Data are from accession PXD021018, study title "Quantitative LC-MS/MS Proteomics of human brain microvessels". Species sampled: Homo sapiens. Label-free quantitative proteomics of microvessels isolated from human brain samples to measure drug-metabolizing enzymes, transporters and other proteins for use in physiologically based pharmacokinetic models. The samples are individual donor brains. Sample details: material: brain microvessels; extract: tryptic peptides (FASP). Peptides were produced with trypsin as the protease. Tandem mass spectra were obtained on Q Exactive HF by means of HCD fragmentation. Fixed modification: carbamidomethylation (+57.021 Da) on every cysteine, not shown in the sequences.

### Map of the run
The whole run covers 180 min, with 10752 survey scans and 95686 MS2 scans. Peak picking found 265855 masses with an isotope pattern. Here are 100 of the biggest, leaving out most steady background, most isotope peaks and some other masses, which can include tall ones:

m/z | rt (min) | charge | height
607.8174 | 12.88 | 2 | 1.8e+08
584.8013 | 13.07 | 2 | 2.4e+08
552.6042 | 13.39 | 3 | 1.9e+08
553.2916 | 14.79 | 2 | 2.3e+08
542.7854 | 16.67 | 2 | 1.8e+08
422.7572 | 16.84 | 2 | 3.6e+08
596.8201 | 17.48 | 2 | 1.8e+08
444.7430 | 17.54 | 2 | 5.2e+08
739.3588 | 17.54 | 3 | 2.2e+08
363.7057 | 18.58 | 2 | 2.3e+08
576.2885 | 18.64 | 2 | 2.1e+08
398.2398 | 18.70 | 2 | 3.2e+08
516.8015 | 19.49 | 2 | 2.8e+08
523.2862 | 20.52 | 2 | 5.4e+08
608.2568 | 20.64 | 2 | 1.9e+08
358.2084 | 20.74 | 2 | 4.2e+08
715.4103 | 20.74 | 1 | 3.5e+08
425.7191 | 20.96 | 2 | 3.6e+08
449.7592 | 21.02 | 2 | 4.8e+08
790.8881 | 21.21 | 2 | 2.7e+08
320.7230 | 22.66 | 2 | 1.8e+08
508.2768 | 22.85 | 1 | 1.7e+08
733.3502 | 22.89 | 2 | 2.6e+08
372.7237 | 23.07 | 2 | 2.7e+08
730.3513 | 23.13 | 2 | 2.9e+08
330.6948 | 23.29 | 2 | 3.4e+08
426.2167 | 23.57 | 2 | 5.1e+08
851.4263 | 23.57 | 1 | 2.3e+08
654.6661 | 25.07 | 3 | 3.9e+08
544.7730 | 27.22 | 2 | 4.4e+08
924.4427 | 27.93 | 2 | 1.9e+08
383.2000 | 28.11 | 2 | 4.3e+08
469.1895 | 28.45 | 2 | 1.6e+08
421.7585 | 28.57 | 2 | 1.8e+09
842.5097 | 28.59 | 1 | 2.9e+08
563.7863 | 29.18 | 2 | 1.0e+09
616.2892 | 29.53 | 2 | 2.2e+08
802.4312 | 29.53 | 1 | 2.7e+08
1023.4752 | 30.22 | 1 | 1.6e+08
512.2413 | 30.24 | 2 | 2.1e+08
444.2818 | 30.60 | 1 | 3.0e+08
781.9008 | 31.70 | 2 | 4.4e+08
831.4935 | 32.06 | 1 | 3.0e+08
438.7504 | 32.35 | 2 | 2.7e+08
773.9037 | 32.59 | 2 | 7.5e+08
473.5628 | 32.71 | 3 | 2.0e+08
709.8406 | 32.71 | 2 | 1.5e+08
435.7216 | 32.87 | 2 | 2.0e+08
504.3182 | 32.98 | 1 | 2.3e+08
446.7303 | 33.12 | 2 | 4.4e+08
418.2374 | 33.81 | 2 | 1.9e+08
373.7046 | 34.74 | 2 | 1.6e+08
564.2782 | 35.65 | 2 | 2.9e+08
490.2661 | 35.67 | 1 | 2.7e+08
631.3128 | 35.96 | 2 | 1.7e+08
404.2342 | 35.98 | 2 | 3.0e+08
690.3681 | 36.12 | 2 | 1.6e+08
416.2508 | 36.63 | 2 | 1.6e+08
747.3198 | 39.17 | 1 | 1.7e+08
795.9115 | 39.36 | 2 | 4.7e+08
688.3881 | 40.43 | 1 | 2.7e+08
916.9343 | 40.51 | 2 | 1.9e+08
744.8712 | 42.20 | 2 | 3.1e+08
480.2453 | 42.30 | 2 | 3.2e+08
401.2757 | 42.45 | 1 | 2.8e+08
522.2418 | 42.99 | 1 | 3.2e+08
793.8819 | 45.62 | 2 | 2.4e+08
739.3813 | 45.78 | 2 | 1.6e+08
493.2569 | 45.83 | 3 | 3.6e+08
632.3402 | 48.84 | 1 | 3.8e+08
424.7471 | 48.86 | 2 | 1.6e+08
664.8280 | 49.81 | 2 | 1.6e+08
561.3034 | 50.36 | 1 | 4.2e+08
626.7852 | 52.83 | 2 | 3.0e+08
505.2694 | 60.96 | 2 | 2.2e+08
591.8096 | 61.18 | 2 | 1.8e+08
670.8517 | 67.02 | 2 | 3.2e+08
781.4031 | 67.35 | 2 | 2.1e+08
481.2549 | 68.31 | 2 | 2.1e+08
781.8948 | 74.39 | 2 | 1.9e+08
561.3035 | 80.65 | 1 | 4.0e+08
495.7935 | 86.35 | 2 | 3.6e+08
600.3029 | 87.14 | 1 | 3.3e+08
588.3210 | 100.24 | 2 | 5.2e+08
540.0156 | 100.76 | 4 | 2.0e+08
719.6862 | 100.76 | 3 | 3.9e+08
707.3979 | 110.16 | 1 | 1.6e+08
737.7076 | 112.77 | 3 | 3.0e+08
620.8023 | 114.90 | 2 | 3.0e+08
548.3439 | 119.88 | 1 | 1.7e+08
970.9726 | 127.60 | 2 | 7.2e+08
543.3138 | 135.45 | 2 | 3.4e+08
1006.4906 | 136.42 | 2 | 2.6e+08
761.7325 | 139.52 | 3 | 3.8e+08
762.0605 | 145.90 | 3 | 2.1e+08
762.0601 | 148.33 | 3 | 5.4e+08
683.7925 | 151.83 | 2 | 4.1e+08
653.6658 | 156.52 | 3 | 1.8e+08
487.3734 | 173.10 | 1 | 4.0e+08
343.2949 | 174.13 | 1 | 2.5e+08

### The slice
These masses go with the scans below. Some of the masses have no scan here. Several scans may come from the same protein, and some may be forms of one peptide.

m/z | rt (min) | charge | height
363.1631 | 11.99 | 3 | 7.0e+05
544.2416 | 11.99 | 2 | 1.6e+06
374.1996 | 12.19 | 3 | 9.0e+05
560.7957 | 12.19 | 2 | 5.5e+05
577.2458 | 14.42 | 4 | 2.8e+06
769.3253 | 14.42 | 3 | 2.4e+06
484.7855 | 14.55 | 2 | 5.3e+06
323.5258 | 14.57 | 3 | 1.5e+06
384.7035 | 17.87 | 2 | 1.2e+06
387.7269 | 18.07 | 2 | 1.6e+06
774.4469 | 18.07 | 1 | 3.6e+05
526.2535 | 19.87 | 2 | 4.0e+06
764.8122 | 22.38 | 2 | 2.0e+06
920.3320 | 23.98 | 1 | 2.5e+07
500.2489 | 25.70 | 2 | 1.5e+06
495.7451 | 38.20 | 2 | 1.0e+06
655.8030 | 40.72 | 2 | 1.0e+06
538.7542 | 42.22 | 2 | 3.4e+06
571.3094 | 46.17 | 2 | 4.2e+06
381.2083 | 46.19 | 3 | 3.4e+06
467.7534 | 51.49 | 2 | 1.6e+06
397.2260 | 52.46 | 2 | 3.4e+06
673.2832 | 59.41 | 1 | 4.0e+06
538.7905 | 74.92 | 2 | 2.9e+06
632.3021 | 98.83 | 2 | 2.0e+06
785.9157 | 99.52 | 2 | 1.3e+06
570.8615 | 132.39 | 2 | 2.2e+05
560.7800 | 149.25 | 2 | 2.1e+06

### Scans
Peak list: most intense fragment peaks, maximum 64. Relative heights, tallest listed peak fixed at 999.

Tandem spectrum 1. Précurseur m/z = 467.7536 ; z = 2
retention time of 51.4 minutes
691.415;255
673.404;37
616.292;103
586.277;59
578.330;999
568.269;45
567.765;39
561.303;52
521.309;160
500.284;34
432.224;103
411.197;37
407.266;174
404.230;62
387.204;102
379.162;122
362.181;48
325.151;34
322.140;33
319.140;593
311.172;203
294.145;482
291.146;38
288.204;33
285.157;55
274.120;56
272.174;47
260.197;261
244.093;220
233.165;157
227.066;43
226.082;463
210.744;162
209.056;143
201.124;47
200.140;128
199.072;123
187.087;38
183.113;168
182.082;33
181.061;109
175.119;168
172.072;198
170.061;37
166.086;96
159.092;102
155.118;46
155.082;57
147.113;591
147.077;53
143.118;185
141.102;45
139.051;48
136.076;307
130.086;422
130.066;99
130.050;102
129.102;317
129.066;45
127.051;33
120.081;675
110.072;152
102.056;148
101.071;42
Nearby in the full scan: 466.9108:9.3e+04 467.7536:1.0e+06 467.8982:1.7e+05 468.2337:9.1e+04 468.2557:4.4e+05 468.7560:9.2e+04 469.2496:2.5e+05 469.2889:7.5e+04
Possible identities:
* ENIGNFIK 0.99
Marked peaks: [(147.113, "y1+"), (260.197, "y2+"), (407.266, "y3+"), (521.309, "y4+"), (578.330, "y5+"), (691.415, "y6+"), (244.093, "b2+"), (129.102, "y1-H2O+"), (130.086, "y1-NH3+"), (561.303, "y5-NH3+"), (226.082, "b2-H2O+"), (227.066, "b2-NH3+"), (102.056, "a1+"), (172.072, "GN internal"), (285.157, "NIG internal"), (319.140, "GNF internal"), (432.224, "IGNF internal"), (120.081, "imm. F")]

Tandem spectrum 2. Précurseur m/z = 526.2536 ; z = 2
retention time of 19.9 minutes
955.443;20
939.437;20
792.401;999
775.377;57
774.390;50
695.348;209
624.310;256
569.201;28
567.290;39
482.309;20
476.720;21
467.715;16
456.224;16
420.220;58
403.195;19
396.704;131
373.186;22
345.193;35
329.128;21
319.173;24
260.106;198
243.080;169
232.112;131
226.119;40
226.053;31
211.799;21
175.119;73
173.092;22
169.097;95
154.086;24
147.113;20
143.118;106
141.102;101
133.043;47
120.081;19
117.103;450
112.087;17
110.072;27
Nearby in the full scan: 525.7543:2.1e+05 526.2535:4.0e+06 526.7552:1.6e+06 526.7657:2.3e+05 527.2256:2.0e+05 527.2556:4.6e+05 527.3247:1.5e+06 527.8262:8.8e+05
Possible identities:
* VCPAGFTGSR 0.99
Marked peaks: [(175.119, "y1+"), (319.173, "y3+"), (420.220, "y4+"), (567.290, "y5+"), (624.310, "y6+"), (695.348, "y7+"), (792.401, "y8+"), (396.704, "y8++"), (476.720, "y9++"), (260.106, "b2+"), (403.195, "y4-NH3+"), (774.390, "y8-H2O+"), (775.377, "y8-NH3+"), (467.715, "y9-H2O++"), (232.112, "a2+"), (141.102, "PA-CO internal"), (169.097, "PA internal"), (226.119, "PAG internal"), (329.128, "CPA internal"), (373.186, "PAGF internal"), (112.087, "imm. R-NH3"), (120.081, "imm. F"), (133.043, "imm. C(cam)")]

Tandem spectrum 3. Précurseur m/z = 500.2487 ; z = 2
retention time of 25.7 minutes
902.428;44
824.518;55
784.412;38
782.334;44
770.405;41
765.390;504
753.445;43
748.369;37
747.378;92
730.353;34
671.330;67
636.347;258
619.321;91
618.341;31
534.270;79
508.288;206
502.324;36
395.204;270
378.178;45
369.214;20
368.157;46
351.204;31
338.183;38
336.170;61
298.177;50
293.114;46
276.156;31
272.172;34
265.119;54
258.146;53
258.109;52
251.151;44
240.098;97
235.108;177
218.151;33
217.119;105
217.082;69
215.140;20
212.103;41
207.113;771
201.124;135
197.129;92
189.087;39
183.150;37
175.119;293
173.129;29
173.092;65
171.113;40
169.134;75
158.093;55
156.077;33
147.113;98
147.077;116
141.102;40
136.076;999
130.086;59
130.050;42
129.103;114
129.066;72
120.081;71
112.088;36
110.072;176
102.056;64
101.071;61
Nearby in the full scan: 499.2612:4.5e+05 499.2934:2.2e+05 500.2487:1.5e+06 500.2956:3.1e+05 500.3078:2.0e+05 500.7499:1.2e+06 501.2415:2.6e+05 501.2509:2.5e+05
Possible identities:
* AYEQLGYR 0.99
Marked peaks: [(175.119, "y1+"), (338.183, "y2+"), (395.204, "y3+"), (508.288, "y4+"), (636.347, "y5+"), (765.390, "y6+"), (235.108, "b2+"), (158.093, "y1-NH3+"), (378.178, "y3-NH3+"), (619.321, "y5-NH3+"), (747.378, "y6-H2O+"), (748.369, "y6-NH3+"), (207.113, "a2+"), (171.113, "LG internal"), (240.098, "EQ-H2O internal"), (258.109, "EQ internal"), (265.119, "YE-CO internal"), (293.114, "YE internal"), (101.071, "imm. Q"), (102.056, "imm. E"), (112.088, "imm. R-NH3"), (136.076, "imm. Y")]

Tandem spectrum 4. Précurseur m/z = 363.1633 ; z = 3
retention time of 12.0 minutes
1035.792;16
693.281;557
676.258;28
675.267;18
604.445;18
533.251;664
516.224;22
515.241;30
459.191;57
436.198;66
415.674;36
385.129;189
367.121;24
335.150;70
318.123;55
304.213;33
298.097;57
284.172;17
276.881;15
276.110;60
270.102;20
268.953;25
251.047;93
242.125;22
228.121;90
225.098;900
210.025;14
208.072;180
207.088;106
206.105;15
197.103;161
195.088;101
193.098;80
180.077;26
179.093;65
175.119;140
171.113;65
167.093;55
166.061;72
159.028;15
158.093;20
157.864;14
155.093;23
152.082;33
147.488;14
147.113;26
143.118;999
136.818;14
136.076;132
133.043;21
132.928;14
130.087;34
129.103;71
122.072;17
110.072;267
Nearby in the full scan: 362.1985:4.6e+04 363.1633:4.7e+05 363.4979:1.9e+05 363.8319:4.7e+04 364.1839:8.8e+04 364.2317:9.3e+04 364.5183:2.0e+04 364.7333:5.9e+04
Possible identities:
* GISHCPTCR 0.99
Marked peaks: [(175.119, "y1+"), (335.150, "y2+"), (436.198, "y3+"), (533.251, "y4+"), (693.281, "y5+"), (415.674, "y6++"), (459.191, "y7++"), (171.113, "b2+"), (158.093, "y1-NH3+"), (318.123, "y2-NH3+"), (515.241, "y4-H2O+"), (516.224, "y4-NH3+"), (675.267, "y5-H2O+"), (676.258, "y5-NH3+"), (143.118, "a2+"), (197.103, "SH-CO internal"), (207.088, "SH-H2O internal"), (225.098, "SH internal"), (270.102, "HC-CO internal"), (298.097, "HC internal"), (367.121, "SHC-H2O internal"), (385.129, "SHC internal"), (110.072, "imm. H"), (133.043, "imm. C(cam)")]

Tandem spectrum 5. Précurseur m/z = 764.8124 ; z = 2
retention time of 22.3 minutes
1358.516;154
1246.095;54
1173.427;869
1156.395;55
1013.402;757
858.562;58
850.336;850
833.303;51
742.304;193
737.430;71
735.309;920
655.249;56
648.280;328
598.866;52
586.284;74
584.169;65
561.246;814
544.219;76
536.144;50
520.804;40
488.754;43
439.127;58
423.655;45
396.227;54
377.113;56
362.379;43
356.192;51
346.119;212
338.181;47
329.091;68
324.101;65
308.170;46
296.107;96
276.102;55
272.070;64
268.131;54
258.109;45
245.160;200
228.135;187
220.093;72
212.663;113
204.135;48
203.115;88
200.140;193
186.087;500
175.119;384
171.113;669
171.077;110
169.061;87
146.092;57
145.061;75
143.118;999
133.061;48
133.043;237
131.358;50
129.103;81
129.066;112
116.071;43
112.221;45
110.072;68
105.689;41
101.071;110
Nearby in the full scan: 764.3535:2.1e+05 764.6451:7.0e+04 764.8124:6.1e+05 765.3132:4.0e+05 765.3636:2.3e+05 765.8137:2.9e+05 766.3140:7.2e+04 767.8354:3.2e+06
Possible identities:
* GIGQCYDSSPCER 0.99
Marked peaks: [(175.119, "y1+"), (561.246, "y4+"), (648.280, "y5+"), (735.309, "y6+"), (850.336, "y7+"), (1013.402, "y8+"), (1173.427, "y9+"), (1358.516, "y11+"), (171.113, "b2+"), (228.135, "b3+"), (356.192, "b4+"), (544.219, "y4-NH3+"), (833.303, "y7-NH3+"), (1156.395, "y9-NH3+"), (338.181, "b4-H2O+"), (143.118, "a2+"), (200.140, "a3+"), (186.087, "GQ internal"), (296.107, "CY-CO internal"), (324.101, "CY internal"), (346.119, "GQC internal"), (439.127, "CYD internal"), (101.071, "imm. Q"), (133.043, "imm. C(cam)")]

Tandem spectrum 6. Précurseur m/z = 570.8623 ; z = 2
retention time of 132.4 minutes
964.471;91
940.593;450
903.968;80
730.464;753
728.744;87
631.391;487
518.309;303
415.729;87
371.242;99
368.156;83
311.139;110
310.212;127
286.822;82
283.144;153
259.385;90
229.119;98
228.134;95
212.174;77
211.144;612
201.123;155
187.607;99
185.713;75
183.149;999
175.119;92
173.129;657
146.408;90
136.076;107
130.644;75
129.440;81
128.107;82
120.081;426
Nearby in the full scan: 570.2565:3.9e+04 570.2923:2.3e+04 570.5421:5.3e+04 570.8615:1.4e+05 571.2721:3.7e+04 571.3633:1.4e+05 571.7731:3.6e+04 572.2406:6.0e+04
Possible identities:
* TVPIVLFPVR 0.99
Marked peaks: [(175.119, "y1+"), (371.242, "y3+"), (518.309, "y4+"), (631.391, "y5+"), (730.464, "y6+"), (940.593, "y8+"), (201.123, "b2+"), (173.129, "a2+"), (183.149, "PI-CO internal"), (211.144, "PI internal"), (310.212, "VPI internal"), (120.081, "imm. F")]

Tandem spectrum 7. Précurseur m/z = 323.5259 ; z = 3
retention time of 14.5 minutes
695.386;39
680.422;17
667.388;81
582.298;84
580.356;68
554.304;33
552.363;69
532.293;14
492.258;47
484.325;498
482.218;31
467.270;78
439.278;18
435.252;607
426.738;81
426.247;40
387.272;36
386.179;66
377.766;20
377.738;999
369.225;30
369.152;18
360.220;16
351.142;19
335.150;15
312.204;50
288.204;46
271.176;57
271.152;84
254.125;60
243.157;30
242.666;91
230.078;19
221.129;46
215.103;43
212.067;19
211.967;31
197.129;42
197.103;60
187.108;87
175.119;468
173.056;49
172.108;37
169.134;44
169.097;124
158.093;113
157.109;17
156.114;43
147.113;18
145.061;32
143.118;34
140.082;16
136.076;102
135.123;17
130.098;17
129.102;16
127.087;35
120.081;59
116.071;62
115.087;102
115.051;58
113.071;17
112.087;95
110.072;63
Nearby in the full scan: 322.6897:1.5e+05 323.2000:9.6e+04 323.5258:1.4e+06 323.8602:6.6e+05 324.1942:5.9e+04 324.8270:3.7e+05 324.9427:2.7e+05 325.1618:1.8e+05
Possible identities:
* VN[+0.9840]GGRPVLR 0.99
Marked peaks: [(175.119, "y1+"), (288.204, "y2+"), (387.272, "y3+"), (484.325, "y4+"), (242.666, "y4++"), (377.738, "y7++"), (435.252, "y8++"), (215.103, "b2+"), (582.298, "b6+"), (157.109, "y1-H2O+"), (158.093, "y1-NH3+"), (271.176, "y2-NH3+"), (312.204, "y5-NH3++"), (680.422, "y6-NH3+"), (369.225, "y7-NH3++"), (426.738, "y8-NH3++"), (187.108, "a2+"), (554.304, "a6+"), (115.051, "GG internal"), (145.061, "N[+0.9840]G-CO internal"), (169.134, "PV-CO internal"), (173.056, "N[+0.9840]G internal"), (197.129, "PV internal"), (230.078, "N[+0.9840]GG internal"), (271.152, "GGR internal"), (386.179, "N[+0.9840]GGR internal"), (112.087, "imm. R-NH3")]

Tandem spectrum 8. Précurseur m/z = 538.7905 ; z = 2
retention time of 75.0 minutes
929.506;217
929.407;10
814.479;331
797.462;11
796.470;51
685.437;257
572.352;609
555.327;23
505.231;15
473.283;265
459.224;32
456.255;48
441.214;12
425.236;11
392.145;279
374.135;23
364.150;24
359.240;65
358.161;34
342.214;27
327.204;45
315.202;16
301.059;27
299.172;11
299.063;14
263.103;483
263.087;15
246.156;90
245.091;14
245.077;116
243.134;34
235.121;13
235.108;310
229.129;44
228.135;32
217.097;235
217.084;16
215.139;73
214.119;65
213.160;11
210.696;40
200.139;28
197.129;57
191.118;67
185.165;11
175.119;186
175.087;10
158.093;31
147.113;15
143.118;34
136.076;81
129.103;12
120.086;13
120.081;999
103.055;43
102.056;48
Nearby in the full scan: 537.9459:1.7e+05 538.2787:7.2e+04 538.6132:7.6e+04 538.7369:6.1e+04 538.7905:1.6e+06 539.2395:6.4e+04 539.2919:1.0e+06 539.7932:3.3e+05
Possible identities:
* FDEIVNIAR 0.99
Marked peaks: [(175.119, "y1+"), (246.156, "y2+"), (359.240, "y3+"), (473.283, "y4+"), (572.352, "y5+"), (685.437, "y6+"), (814.479, "y7+"), (929.506, "y8+"), (263.103, "b2+"), (392.145, "b3+"), (505.231, "b4+"), (158.093, "y1-NH3+"), (229.129, "y2-NH3+"), (342.214, "y3-NH3+"), (456.255, "y4-NH3+"), (555.327, "y5-NH3+"), (796.470, "y7-H2O+"), (245.091, "b2-H2O+"), (374.135, "b3-H2O+"), (235.108, "a2+"), (364.150, "a3+"), (185.165, "IV-CO internal"), (200.139, "NI-CO internal"), (213.160, "IV internal"), (214.119, "VN internal"), (215.139, "EI-CO internal"), (217.084, "DE-CO internal"), (228.135, "NI internal"), (243.134, "EI internal"), (245.077, "DE internal"), (299.172, "NIA internal"), (327.204, "IVN internal"), (358.161, "DEI internal"), (102.056, "imm. E"), (120.081, "imm. F")]

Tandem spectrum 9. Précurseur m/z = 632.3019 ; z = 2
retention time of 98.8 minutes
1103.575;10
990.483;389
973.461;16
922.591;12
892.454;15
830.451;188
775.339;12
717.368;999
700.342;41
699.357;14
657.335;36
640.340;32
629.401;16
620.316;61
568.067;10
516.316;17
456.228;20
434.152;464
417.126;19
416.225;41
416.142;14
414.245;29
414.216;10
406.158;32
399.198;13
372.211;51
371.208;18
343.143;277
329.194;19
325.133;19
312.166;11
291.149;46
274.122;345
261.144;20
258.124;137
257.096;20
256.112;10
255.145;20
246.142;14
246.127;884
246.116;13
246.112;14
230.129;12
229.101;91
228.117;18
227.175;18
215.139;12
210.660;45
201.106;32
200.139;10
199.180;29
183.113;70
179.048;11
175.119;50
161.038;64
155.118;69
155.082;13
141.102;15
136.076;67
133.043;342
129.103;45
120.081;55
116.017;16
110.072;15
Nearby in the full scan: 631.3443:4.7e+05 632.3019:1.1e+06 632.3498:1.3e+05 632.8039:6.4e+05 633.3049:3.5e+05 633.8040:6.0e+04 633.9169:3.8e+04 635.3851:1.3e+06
Possible identities:
* CLCLPGFSGPR 0.99
Marked peaks: [(175.119, "y1+"), (329.194, "y3+"), (416.225, "y4+"), (620.316, "y6+"), (717.368, "y7+"), (830.451, "y8+"), (990.483, "y9+"), (1103.575, "y10+"), (274.122, "b2+"), (434.152, "b3+"), (255.145, "y2-NH3+"), (312.166, "y3-NH3+"), (399.198, "y4-NH3+"), (699.357, "y7-H2O+"), (700.342, "y7-NH3+"), (973.461, "y9-NH3+"), (256.112, "b2-H2O+"), (416.142, "b3-H2O+"), (133.043, "a1+"), (246.127, "a2+"), (406.158, "a3+"), (155.082, "PG internal"), (120.081, "imm. F")]

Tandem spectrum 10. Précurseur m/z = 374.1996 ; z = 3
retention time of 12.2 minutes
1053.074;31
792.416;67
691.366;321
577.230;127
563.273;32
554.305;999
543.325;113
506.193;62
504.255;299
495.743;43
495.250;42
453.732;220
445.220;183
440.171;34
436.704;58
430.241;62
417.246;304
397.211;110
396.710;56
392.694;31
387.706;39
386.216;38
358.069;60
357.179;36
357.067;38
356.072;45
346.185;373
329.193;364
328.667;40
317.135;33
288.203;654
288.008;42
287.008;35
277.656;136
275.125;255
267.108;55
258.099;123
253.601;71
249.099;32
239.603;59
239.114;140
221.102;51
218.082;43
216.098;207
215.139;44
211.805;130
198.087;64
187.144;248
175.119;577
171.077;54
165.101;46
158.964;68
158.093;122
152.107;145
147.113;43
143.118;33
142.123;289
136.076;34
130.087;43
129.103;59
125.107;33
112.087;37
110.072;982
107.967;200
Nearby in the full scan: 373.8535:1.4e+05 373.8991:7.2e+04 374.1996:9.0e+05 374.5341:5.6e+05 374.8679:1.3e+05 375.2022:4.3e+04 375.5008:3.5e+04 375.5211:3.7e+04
Possible identities:
* LTNTHHELR 0.99
Marked peaks: [(175.119, "y1+"), (288.203, "y2+"), (417.246, "y3+"), (554.305, "y4+"), (277.656, "y4++"), (691.366, "y5+"), (346.185, "y5++"), (792.416, "y6+"), (396.710, "y6++"), (453.732, "y7++"), (504.255, "y8++"), (215.139, "b2+"), (158.093, "y1-NH3+"), (387.706, "y6-H2O++"), (445.220, "y7-NH3++"), (495.250, "y8-H2O++"), (495.743, "y8-NH3++"), (187.144, "a2+"), (198.087, "TN-H2O internal"), (216.098, "TN internal"), (221.102, "TH-H2O internal"), (239.114, "TH internal"), (249.099, "HE-H2O internal"), (267.108, "HE internal"), (275.125, "HH internal"), (110.072, "imm. H"), (112.087, "imm. R-NH3")]

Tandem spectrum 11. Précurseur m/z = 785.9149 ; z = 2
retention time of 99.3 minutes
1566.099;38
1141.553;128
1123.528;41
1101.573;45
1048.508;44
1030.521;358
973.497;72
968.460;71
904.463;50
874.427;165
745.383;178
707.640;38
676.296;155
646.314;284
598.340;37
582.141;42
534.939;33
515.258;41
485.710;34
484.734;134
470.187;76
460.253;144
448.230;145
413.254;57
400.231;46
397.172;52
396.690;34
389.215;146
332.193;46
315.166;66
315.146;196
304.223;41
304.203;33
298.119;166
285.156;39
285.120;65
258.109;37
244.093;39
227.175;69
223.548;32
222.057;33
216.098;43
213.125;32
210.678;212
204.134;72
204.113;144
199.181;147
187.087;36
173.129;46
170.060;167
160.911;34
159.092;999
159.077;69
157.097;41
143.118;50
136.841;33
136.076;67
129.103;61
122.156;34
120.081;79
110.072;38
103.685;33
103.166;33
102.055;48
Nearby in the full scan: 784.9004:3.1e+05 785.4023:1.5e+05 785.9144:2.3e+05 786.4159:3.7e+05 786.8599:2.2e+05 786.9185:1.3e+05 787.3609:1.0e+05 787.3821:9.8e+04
Possible identities:
* LLWQGVEVGEAGQGK 0.99
Marked peaks: [(204.134, "y2+"), (332.193, "y3+"), (389.215, "y4+"), (460.253, "y5+"), (646.314, "y7+"), (745.383, "y8+"), (874.427, "y9+"), (973.497, "y10+"), (1030.521, "y11+"), (227.175, "b2+"), (413.254, "b3+"), (598.340, "b5+"), (129.103, "y1-H2O+"), (315.166, "y3-NH3+"), (315.146, "y7-NH3++"), (1141.553, "y12-NH3+"), (199.181, "a2+"), (157.097, "GV internal"), (258.109, "GEA internal"), (285.156, "QGV internal"), (102.055, "imm. E"), (159.092, "imm. W")]

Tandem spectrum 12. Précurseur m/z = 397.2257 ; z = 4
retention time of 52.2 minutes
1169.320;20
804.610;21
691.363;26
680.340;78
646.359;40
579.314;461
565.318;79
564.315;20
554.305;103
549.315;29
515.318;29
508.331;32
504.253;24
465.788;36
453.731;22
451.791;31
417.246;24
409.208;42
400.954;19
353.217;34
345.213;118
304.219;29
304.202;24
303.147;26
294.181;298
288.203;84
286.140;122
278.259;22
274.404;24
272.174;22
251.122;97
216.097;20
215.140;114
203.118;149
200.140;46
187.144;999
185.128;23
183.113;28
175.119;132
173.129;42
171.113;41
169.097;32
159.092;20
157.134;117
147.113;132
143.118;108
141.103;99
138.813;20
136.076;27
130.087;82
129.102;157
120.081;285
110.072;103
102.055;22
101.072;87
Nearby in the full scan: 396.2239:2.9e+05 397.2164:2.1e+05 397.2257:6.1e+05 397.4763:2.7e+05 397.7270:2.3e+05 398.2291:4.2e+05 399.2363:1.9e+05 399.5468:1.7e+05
Compared with scan 10, this peptide measures about 465.30 Da heavier. The peaks in common include that scan's y1+, y2+, y3+, y4+, y5+, y7++ and y8++.
Possible identities:
* LALPALTNTHHELR 0.90
Marked peaks: [(175.119, "y1+"), (288.203, "y2+"), (417.246, "y3+"), (554.305, "y4+"), (691.363, "y5+"), (453.731, "y7++"), (504.253, "y8++"), (185.128, "b2+"), (157.134, "a2+"), (102.055, "imm. E"), (110.072, "imm. H")]

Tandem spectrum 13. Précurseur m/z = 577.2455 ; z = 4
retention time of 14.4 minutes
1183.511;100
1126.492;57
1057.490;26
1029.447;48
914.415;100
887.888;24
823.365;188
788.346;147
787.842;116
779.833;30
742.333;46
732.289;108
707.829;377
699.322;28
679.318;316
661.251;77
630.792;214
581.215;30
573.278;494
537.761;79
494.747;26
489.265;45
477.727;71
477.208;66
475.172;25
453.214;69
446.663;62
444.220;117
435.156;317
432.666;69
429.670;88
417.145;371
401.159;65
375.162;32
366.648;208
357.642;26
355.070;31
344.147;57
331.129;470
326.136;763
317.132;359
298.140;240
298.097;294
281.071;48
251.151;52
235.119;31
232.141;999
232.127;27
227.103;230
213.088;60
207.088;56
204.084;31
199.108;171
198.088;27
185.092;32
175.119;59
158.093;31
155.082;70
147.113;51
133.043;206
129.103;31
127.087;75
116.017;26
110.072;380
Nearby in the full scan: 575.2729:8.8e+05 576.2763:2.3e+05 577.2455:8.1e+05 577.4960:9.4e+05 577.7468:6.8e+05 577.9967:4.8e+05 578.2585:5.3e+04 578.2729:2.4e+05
Possible identities:
* HCHPEACGPDATCVNRPDGR 0.99
Marked peaks: [(175.119, "y1+"), (232.141, "y2+"), (444.220, "y4+"), (537.761, "y9++"), (573.278, "y10++"), (630.792, "y11++"), (679.318, "y12++"), (453.214, "y12+++"), (707.829, "y13++"), (787.842, "y14++"), (823.365, "y15++"), (887.888, "y16++"), (298.097, "b2+"), (435.156, "b3+"), (661.251, "b5+"), (331.129, "b5++"), (732.289, "b6+"), (366.648, "b6++"), (446.663, "b7++"), (475.172, "b8++"), (581.215, "b10++"), (158.093, "y1-NH3+"), (1057.490, "y9-NH3+"), (699.322, "y13-NH3++"), (417.145, "b3-H2O+"), (357.642, "b6-H2O++"), (127.087, "GP-CO internal"), (155.082, "GP internal"), (185.092, "PD-CO internal"), (199.108, "PE-CO internal"), (213.088, "PD internal"), (227.103, "PE internal"), (235.119, "HP internal"), (298.140, "PEA internal"), (110.072, "imm. H"), (133.043, "imm. C(cam)"), (788.346, "y14++ isotope")]

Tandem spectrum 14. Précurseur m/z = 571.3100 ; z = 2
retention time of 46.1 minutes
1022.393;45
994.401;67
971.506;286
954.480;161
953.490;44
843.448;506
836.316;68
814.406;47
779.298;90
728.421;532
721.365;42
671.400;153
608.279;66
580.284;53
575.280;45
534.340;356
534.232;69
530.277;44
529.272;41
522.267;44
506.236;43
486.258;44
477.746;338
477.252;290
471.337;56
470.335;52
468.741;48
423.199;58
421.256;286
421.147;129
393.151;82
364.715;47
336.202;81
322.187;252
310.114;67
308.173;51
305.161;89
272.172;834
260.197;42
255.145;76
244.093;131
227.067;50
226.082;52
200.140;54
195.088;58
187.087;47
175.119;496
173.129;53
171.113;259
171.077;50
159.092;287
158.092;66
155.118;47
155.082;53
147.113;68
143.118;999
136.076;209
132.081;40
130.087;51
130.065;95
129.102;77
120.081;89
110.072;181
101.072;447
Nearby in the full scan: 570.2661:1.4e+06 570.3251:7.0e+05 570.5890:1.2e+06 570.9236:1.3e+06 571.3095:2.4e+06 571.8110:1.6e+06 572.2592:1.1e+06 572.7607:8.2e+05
Possible identities:
* GLQDGHLVFR 0.99
Marked peaks: [(175.119, "y1+"), (322.187, "y2+"), (421.256, "y3+"), (534.340, "y4+"), (671.400, "y5+"), (336.202, "y5++"), (728.421, "y6+"), (364.715, "y6++"), (843.448, "y7+"), (971.506, "y8+"), (486.258, "y8++"), (171.113, "b2+"), (608.279, "b6+"), (721.365, "b7+"), (158.092, "y1-NH3+"), (305.161, "y2-NH3+"), (953.490, "y8-H2O+"), (954.480, "y8-NH3+"), (477.252, "y8-H2O++"), (477.746, "y8-NH3++"), (143.118, "a2+"), (580.284, "a6+"), (195.088, "GH internal"), (244.093, "QD internal"), (308.173, "GHL internal"), (310.114, "DGH internal"), (423.199, "DGHL internal"), (101.072, "imm. Q"), (110.072, "imm. H"), (120.081, "imm. F")]

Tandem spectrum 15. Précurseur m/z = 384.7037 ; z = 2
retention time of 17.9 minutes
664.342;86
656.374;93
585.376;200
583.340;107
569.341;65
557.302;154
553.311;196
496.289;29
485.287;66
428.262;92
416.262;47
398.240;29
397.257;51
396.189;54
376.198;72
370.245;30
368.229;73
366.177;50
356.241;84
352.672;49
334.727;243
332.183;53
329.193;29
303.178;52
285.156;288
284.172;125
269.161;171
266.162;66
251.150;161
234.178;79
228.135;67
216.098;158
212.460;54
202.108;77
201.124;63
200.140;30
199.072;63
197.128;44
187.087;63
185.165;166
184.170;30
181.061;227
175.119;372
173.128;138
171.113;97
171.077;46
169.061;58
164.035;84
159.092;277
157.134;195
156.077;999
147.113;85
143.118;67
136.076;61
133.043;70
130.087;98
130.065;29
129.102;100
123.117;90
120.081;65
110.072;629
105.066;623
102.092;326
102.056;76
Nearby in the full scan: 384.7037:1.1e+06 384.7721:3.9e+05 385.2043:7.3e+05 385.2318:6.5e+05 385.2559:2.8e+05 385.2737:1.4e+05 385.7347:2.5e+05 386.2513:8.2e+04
Possible identities:
* SQGLNLH 0.90
Marked peaks: [(156.077, "y1+"), (269.161, "y2+"), (496.289, "y4+"), (553.311, "y5+"), (216.098, "b2+"), (251.150, "y2-H2O+"), (366.177, "y3-NH3+"), (664.342, "y6-NH3+"), (199.072, "b2-NH3+"), (285.156, "GLN internal"), (398.240, "GLNL internal"), (110.072, "imm. H")]

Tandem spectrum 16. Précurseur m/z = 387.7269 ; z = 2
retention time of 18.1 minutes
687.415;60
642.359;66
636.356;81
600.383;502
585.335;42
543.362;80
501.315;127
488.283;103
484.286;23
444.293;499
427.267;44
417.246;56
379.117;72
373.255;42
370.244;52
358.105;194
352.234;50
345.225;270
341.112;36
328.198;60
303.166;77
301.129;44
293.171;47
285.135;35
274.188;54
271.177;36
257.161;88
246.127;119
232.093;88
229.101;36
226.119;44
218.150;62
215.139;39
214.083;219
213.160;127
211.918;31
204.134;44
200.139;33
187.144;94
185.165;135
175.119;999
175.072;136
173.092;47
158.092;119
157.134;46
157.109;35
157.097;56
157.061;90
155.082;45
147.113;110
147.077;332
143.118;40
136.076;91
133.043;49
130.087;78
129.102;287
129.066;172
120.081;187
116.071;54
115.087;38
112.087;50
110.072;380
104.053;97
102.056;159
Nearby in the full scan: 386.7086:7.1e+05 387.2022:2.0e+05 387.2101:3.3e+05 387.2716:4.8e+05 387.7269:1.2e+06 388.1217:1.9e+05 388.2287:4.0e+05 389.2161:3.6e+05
Possible identities:
* SSGVVGIR 0.99
Marked peaks: [(175.119, "y1+"), (345.225, "y3+"), (444.293, "y4+"), (543.362, "y5+"), (600.383, "y6+"), (687.415, "y7+"), (175.072, "b2+"), (232.093, "b3+"), (157.109, "y1-H2O+"), (158.092, "y1-NH3+"), (271.177, "y2-NH3+"), (328.198, "y3-NH3+"), (427.267, "y4-NH3+"), (157.061, "b2-H2O+"), (214.083, "b3-H2O+"), (147.077, "a2+"), (129.102, "GV-CO internal"), (157.097, "GV internal"), (112.087, "imm. R-NH3")]
Probable co-eluting peptide: MGPAIER/2 at m/z 387.20, with y3+ 417.246, y4+ 488.283, y5+ 585.335, y6+ 642.359

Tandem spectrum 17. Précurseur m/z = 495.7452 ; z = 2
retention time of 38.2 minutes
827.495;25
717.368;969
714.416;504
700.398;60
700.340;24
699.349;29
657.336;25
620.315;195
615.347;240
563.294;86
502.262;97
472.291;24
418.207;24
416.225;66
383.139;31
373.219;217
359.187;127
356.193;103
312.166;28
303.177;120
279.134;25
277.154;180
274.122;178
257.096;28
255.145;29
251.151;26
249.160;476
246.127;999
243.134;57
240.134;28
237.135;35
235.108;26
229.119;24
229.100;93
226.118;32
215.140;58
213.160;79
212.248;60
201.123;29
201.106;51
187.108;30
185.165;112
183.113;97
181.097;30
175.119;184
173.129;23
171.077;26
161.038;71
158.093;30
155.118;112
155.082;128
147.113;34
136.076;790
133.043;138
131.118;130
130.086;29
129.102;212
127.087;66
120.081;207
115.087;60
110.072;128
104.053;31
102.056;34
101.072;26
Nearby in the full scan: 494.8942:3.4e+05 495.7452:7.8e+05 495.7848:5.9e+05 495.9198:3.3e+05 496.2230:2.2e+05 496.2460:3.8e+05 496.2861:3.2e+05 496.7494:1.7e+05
Compared with scan 9, the neutral mass is about 273.11 Da lighter. Recurring here: scan 9's b2+, y1+, y4+, y6+ and y7+.
Possible identities:
* CLPGFSGPR 0.99
Marked peaks: [(175.119, "y1+"), (416.225, "y4+"), (563.294, "y5+"), (620.315, "y6+"), (717.368, "y7+"), (359.187, "y7++"), (274.122, "b2+"), (158.093, "y1-NH3+"), (255.145, "y2-NH3+"), (312.166, "y3-NH3+"), (700.340, "y7-NH3+"), (133.043, "a1+"), (246.127, "a2+"), (120.081, "imm. F")]

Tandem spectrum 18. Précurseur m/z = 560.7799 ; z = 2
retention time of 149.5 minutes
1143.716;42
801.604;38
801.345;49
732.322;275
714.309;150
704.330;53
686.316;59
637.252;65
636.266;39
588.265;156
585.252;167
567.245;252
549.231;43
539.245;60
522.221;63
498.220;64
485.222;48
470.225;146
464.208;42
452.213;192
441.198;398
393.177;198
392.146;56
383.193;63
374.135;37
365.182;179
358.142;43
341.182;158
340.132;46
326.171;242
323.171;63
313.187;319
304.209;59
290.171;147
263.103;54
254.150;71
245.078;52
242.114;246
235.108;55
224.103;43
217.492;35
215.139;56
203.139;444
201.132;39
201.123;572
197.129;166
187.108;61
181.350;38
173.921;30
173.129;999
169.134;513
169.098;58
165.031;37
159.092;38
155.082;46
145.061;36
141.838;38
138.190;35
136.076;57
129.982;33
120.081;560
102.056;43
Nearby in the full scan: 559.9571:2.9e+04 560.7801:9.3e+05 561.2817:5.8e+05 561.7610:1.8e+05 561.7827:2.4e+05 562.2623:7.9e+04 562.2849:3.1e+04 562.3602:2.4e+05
Possible identities:
* SGPVEDFVSLA 0.99
Marked peaks: [(203.139, "y2+"), (290.171, "y3+"), (145.061, "b2+"), (242.114, "b3+"), (341.182, "b4+"), (470.225, "b5+"), (585.252, "b6+"), (732.322, "b7+"), (224.103, "b3-H2O+"), (323.171, "b4-H2O+"), (452.213, "b5-H2O+"), (567.245, "b6-H2O+"), (714.309, "b7-H2O+"), (313.187, "a4+"), (704.330, "a7+"), (254.150, "GPV internal"), (326.171, "PVE internal"), (374.135, "EDF-H2O internal"), (383.193, "GPVE internal"), (392.146, "EDF internal"), (441.198, "PVED internal"), (588.265, "PVEDF internal"), (102.056, "imm. E"), (120.081, "imm. F")]

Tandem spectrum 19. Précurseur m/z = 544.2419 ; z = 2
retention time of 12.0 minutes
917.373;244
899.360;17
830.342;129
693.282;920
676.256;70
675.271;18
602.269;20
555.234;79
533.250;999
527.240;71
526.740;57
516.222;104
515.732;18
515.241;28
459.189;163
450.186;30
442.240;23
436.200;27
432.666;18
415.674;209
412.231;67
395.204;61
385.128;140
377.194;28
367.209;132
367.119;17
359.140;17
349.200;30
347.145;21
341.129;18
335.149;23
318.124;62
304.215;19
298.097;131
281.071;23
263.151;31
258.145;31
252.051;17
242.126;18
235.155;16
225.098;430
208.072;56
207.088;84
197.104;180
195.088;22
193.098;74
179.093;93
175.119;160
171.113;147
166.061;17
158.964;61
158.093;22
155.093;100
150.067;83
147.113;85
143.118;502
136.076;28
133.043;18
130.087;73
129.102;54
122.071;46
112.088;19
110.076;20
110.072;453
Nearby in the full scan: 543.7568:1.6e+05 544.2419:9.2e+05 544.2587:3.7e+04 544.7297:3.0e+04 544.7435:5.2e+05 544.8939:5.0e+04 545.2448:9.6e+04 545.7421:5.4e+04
Same neutral mass as scan 4, in a different charge state and at about the same time. Recurring here: scan 4's b2+, y1+, y2+, y3+, y4+, y5+, y6++ and y7++.
Possible identities:
* GISHCPTCR 0.99
Marked peaks: [(175.119, "y1+"), (335.149, "y2+"), (436.200, "y3+"), (533.250, "y4+"), (693.282, "y5+"), (347.145, "y5++"), (830.342, "y6+"), (415.674, "y6++"), (917.373, "y7+"), (459.189, "y7++"), (515.732, "y8++"), (171.113, "b2+"), (258.145, "b3+"), (395.204, "b4+"), (555.234, "b5+"), (158.093, "y1-NH3+"), (318.124, "y2-NH3+"), (515.241, "y4-H2O+"), (516.222, "y4-NH3+"), (675.271, "y5-H2O+"), (676.256, "y5-NH3+"), (899.360, "y7-H2O+"), (450.186, "y7-H2O++"), (377.194, "b4-H2O+"), (143.118, "a2+"), (367.209, "a4+"), (527.240, "a5+"), (197.104, "SH-CO internal"), (207.088, "SH-H2O internal"), (225.098, "SH internal"), (298.097, "HC internal"), (341.129, "CPT-H2O internal"), (359.140, "CPT internal"), (367.119, "SHC-H2O internal"), (385.128, "SHC internal"), (110.072, "imm. H"), (112.088, "imm. R-NH3"), (133.043, "imm. C(cam)")]

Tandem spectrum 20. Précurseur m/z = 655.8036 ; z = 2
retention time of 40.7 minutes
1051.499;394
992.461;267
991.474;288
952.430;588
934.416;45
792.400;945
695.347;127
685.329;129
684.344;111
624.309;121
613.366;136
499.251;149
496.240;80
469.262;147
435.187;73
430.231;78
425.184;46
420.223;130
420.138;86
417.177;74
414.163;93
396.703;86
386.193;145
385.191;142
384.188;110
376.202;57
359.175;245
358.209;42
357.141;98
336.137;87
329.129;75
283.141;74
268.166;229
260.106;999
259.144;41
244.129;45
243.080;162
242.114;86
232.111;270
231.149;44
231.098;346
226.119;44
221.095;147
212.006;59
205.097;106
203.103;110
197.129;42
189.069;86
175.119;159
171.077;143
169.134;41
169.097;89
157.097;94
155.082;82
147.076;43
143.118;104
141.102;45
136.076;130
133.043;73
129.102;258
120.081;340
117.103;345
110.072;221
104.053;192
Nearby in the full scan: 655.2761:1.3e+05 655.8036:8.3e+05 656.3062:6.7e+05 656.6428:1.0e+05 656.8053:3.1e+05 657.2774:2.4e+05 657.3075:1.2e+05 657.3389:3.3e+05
Compared with scan 2, the neutral mass is about 259.10 Da heavier. Shared peaks include that scan's b2+, y1+, y4+, y6+, y7+, y8+ and y8++.
Possible identities:
* VCVCPAGFTGSR 0.99
Marked peaks: [(175.119, "y1+"), (420.223, "y4+"), (624.309, "y6+"), (695.347, "y7+"), (792.400, "y8+"), (396.703, "y8++"), (952.430, "y9+"), (1051.499, "y10+"), (260.106, "b2+"), (359.175, "b3+"), (934.416, "y9-H2O+"), (232.111, "a2+"), (141.102, "PA-CO internal"), (169.097, "PA internal"), (205.097, "GF internal"), (226.119, "PAG internal"), (329.129, "CPA internal"), (420.138, "CVC internal"), (120.081, "imm. F"), (133.043, "imm. C(cam)")]

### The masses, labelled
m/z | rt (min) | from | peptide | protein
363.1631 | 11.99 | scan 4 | GISHCPTCR | HSPG2
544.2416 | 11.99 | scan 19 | GISHCPTCR | HSPG2
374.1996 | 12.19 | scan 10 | LTNTHHELR | HSPG2
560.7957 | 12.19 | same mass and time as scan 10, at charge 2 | LTNTHHELR | HSPG2
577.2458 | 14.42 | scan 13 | HCHPEACGPDATCVNRPDGR | HSPG2
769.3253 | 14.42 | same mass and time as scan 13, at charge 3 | HCHPEACGPDATCVNRPDGR | HSPG2
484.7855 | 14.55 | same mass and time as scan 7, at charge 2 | VN[+0.9840]GGRPVLR | HSPG2
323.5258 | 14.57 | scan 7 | VN[+0.9840]GGRPVLR | HSPG2
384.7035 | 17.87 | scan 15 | SQGLNLH | HSPG2
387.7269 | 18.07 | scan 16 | SSGVVGIR | SLC38A3
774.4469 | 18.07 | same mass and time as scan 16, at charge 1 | SSGVVGIR | SLC38A3
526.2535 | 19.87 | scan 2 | VCPAGFTGSR | HSPG2
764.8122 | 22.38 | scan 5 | GIGQCYDSSPCER | HSPG2
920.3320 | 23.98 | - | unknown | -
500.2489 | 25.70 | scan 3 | AYEQLGYR | SLC38A3
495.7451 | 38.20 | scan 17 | CLPGFSGPR | HSPG2
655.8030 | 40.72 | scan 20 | VCVCPAGFTGSR | HSPG2
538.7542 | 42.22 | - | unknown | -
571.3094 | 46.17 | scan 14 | GLQDGHLVFR | HSPG2
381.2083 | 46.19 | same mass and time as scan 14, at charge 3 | GLQDGHLVFR | HSPG2
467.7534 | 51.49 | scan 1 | ENIGNFIK | CNN3 (or a close relative)
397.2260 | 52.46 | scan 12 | LALPALTNTHHELR | HSPG2
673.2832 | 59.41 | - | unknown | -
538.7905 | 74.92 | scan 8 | FDEIVNIAR | RPL12
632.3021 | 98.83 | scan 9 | CLCLPGFSGPR | HSPG2
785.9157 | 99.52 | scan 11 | LLWQGVEVGEAGQGK | HSPG2
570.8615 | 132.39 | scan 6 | TVPIVLFPVR | SLC38A3
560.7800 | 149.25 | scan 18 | SGPVEDFVSLA | HSPG2

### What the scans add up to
- Scans 2, 4, 5, 7, 9, 10, 11, 12, 13, 14, 15, 17, 18, 19 and 20: 14 peptides of Basement membrane-specific heparan sulfate proteoglycan core protein (HSPG2, P98160). These scans cover residues 3841-3849, 3868-3879, 3887-3906, 3939-3952, 3973-3983, 4029-4037, 4043-4049, 4098-4110, 4164-4174, 4243-4257 and 4263-4272 of its 4391 residues.
- Scans 3, 6 and 16: 3 peptides of Sodium-coupled neutral amino acid transporter 3 (SLC38A3, Q99624). These scans cover residues 120-135 and 380-389 of its 504 residues.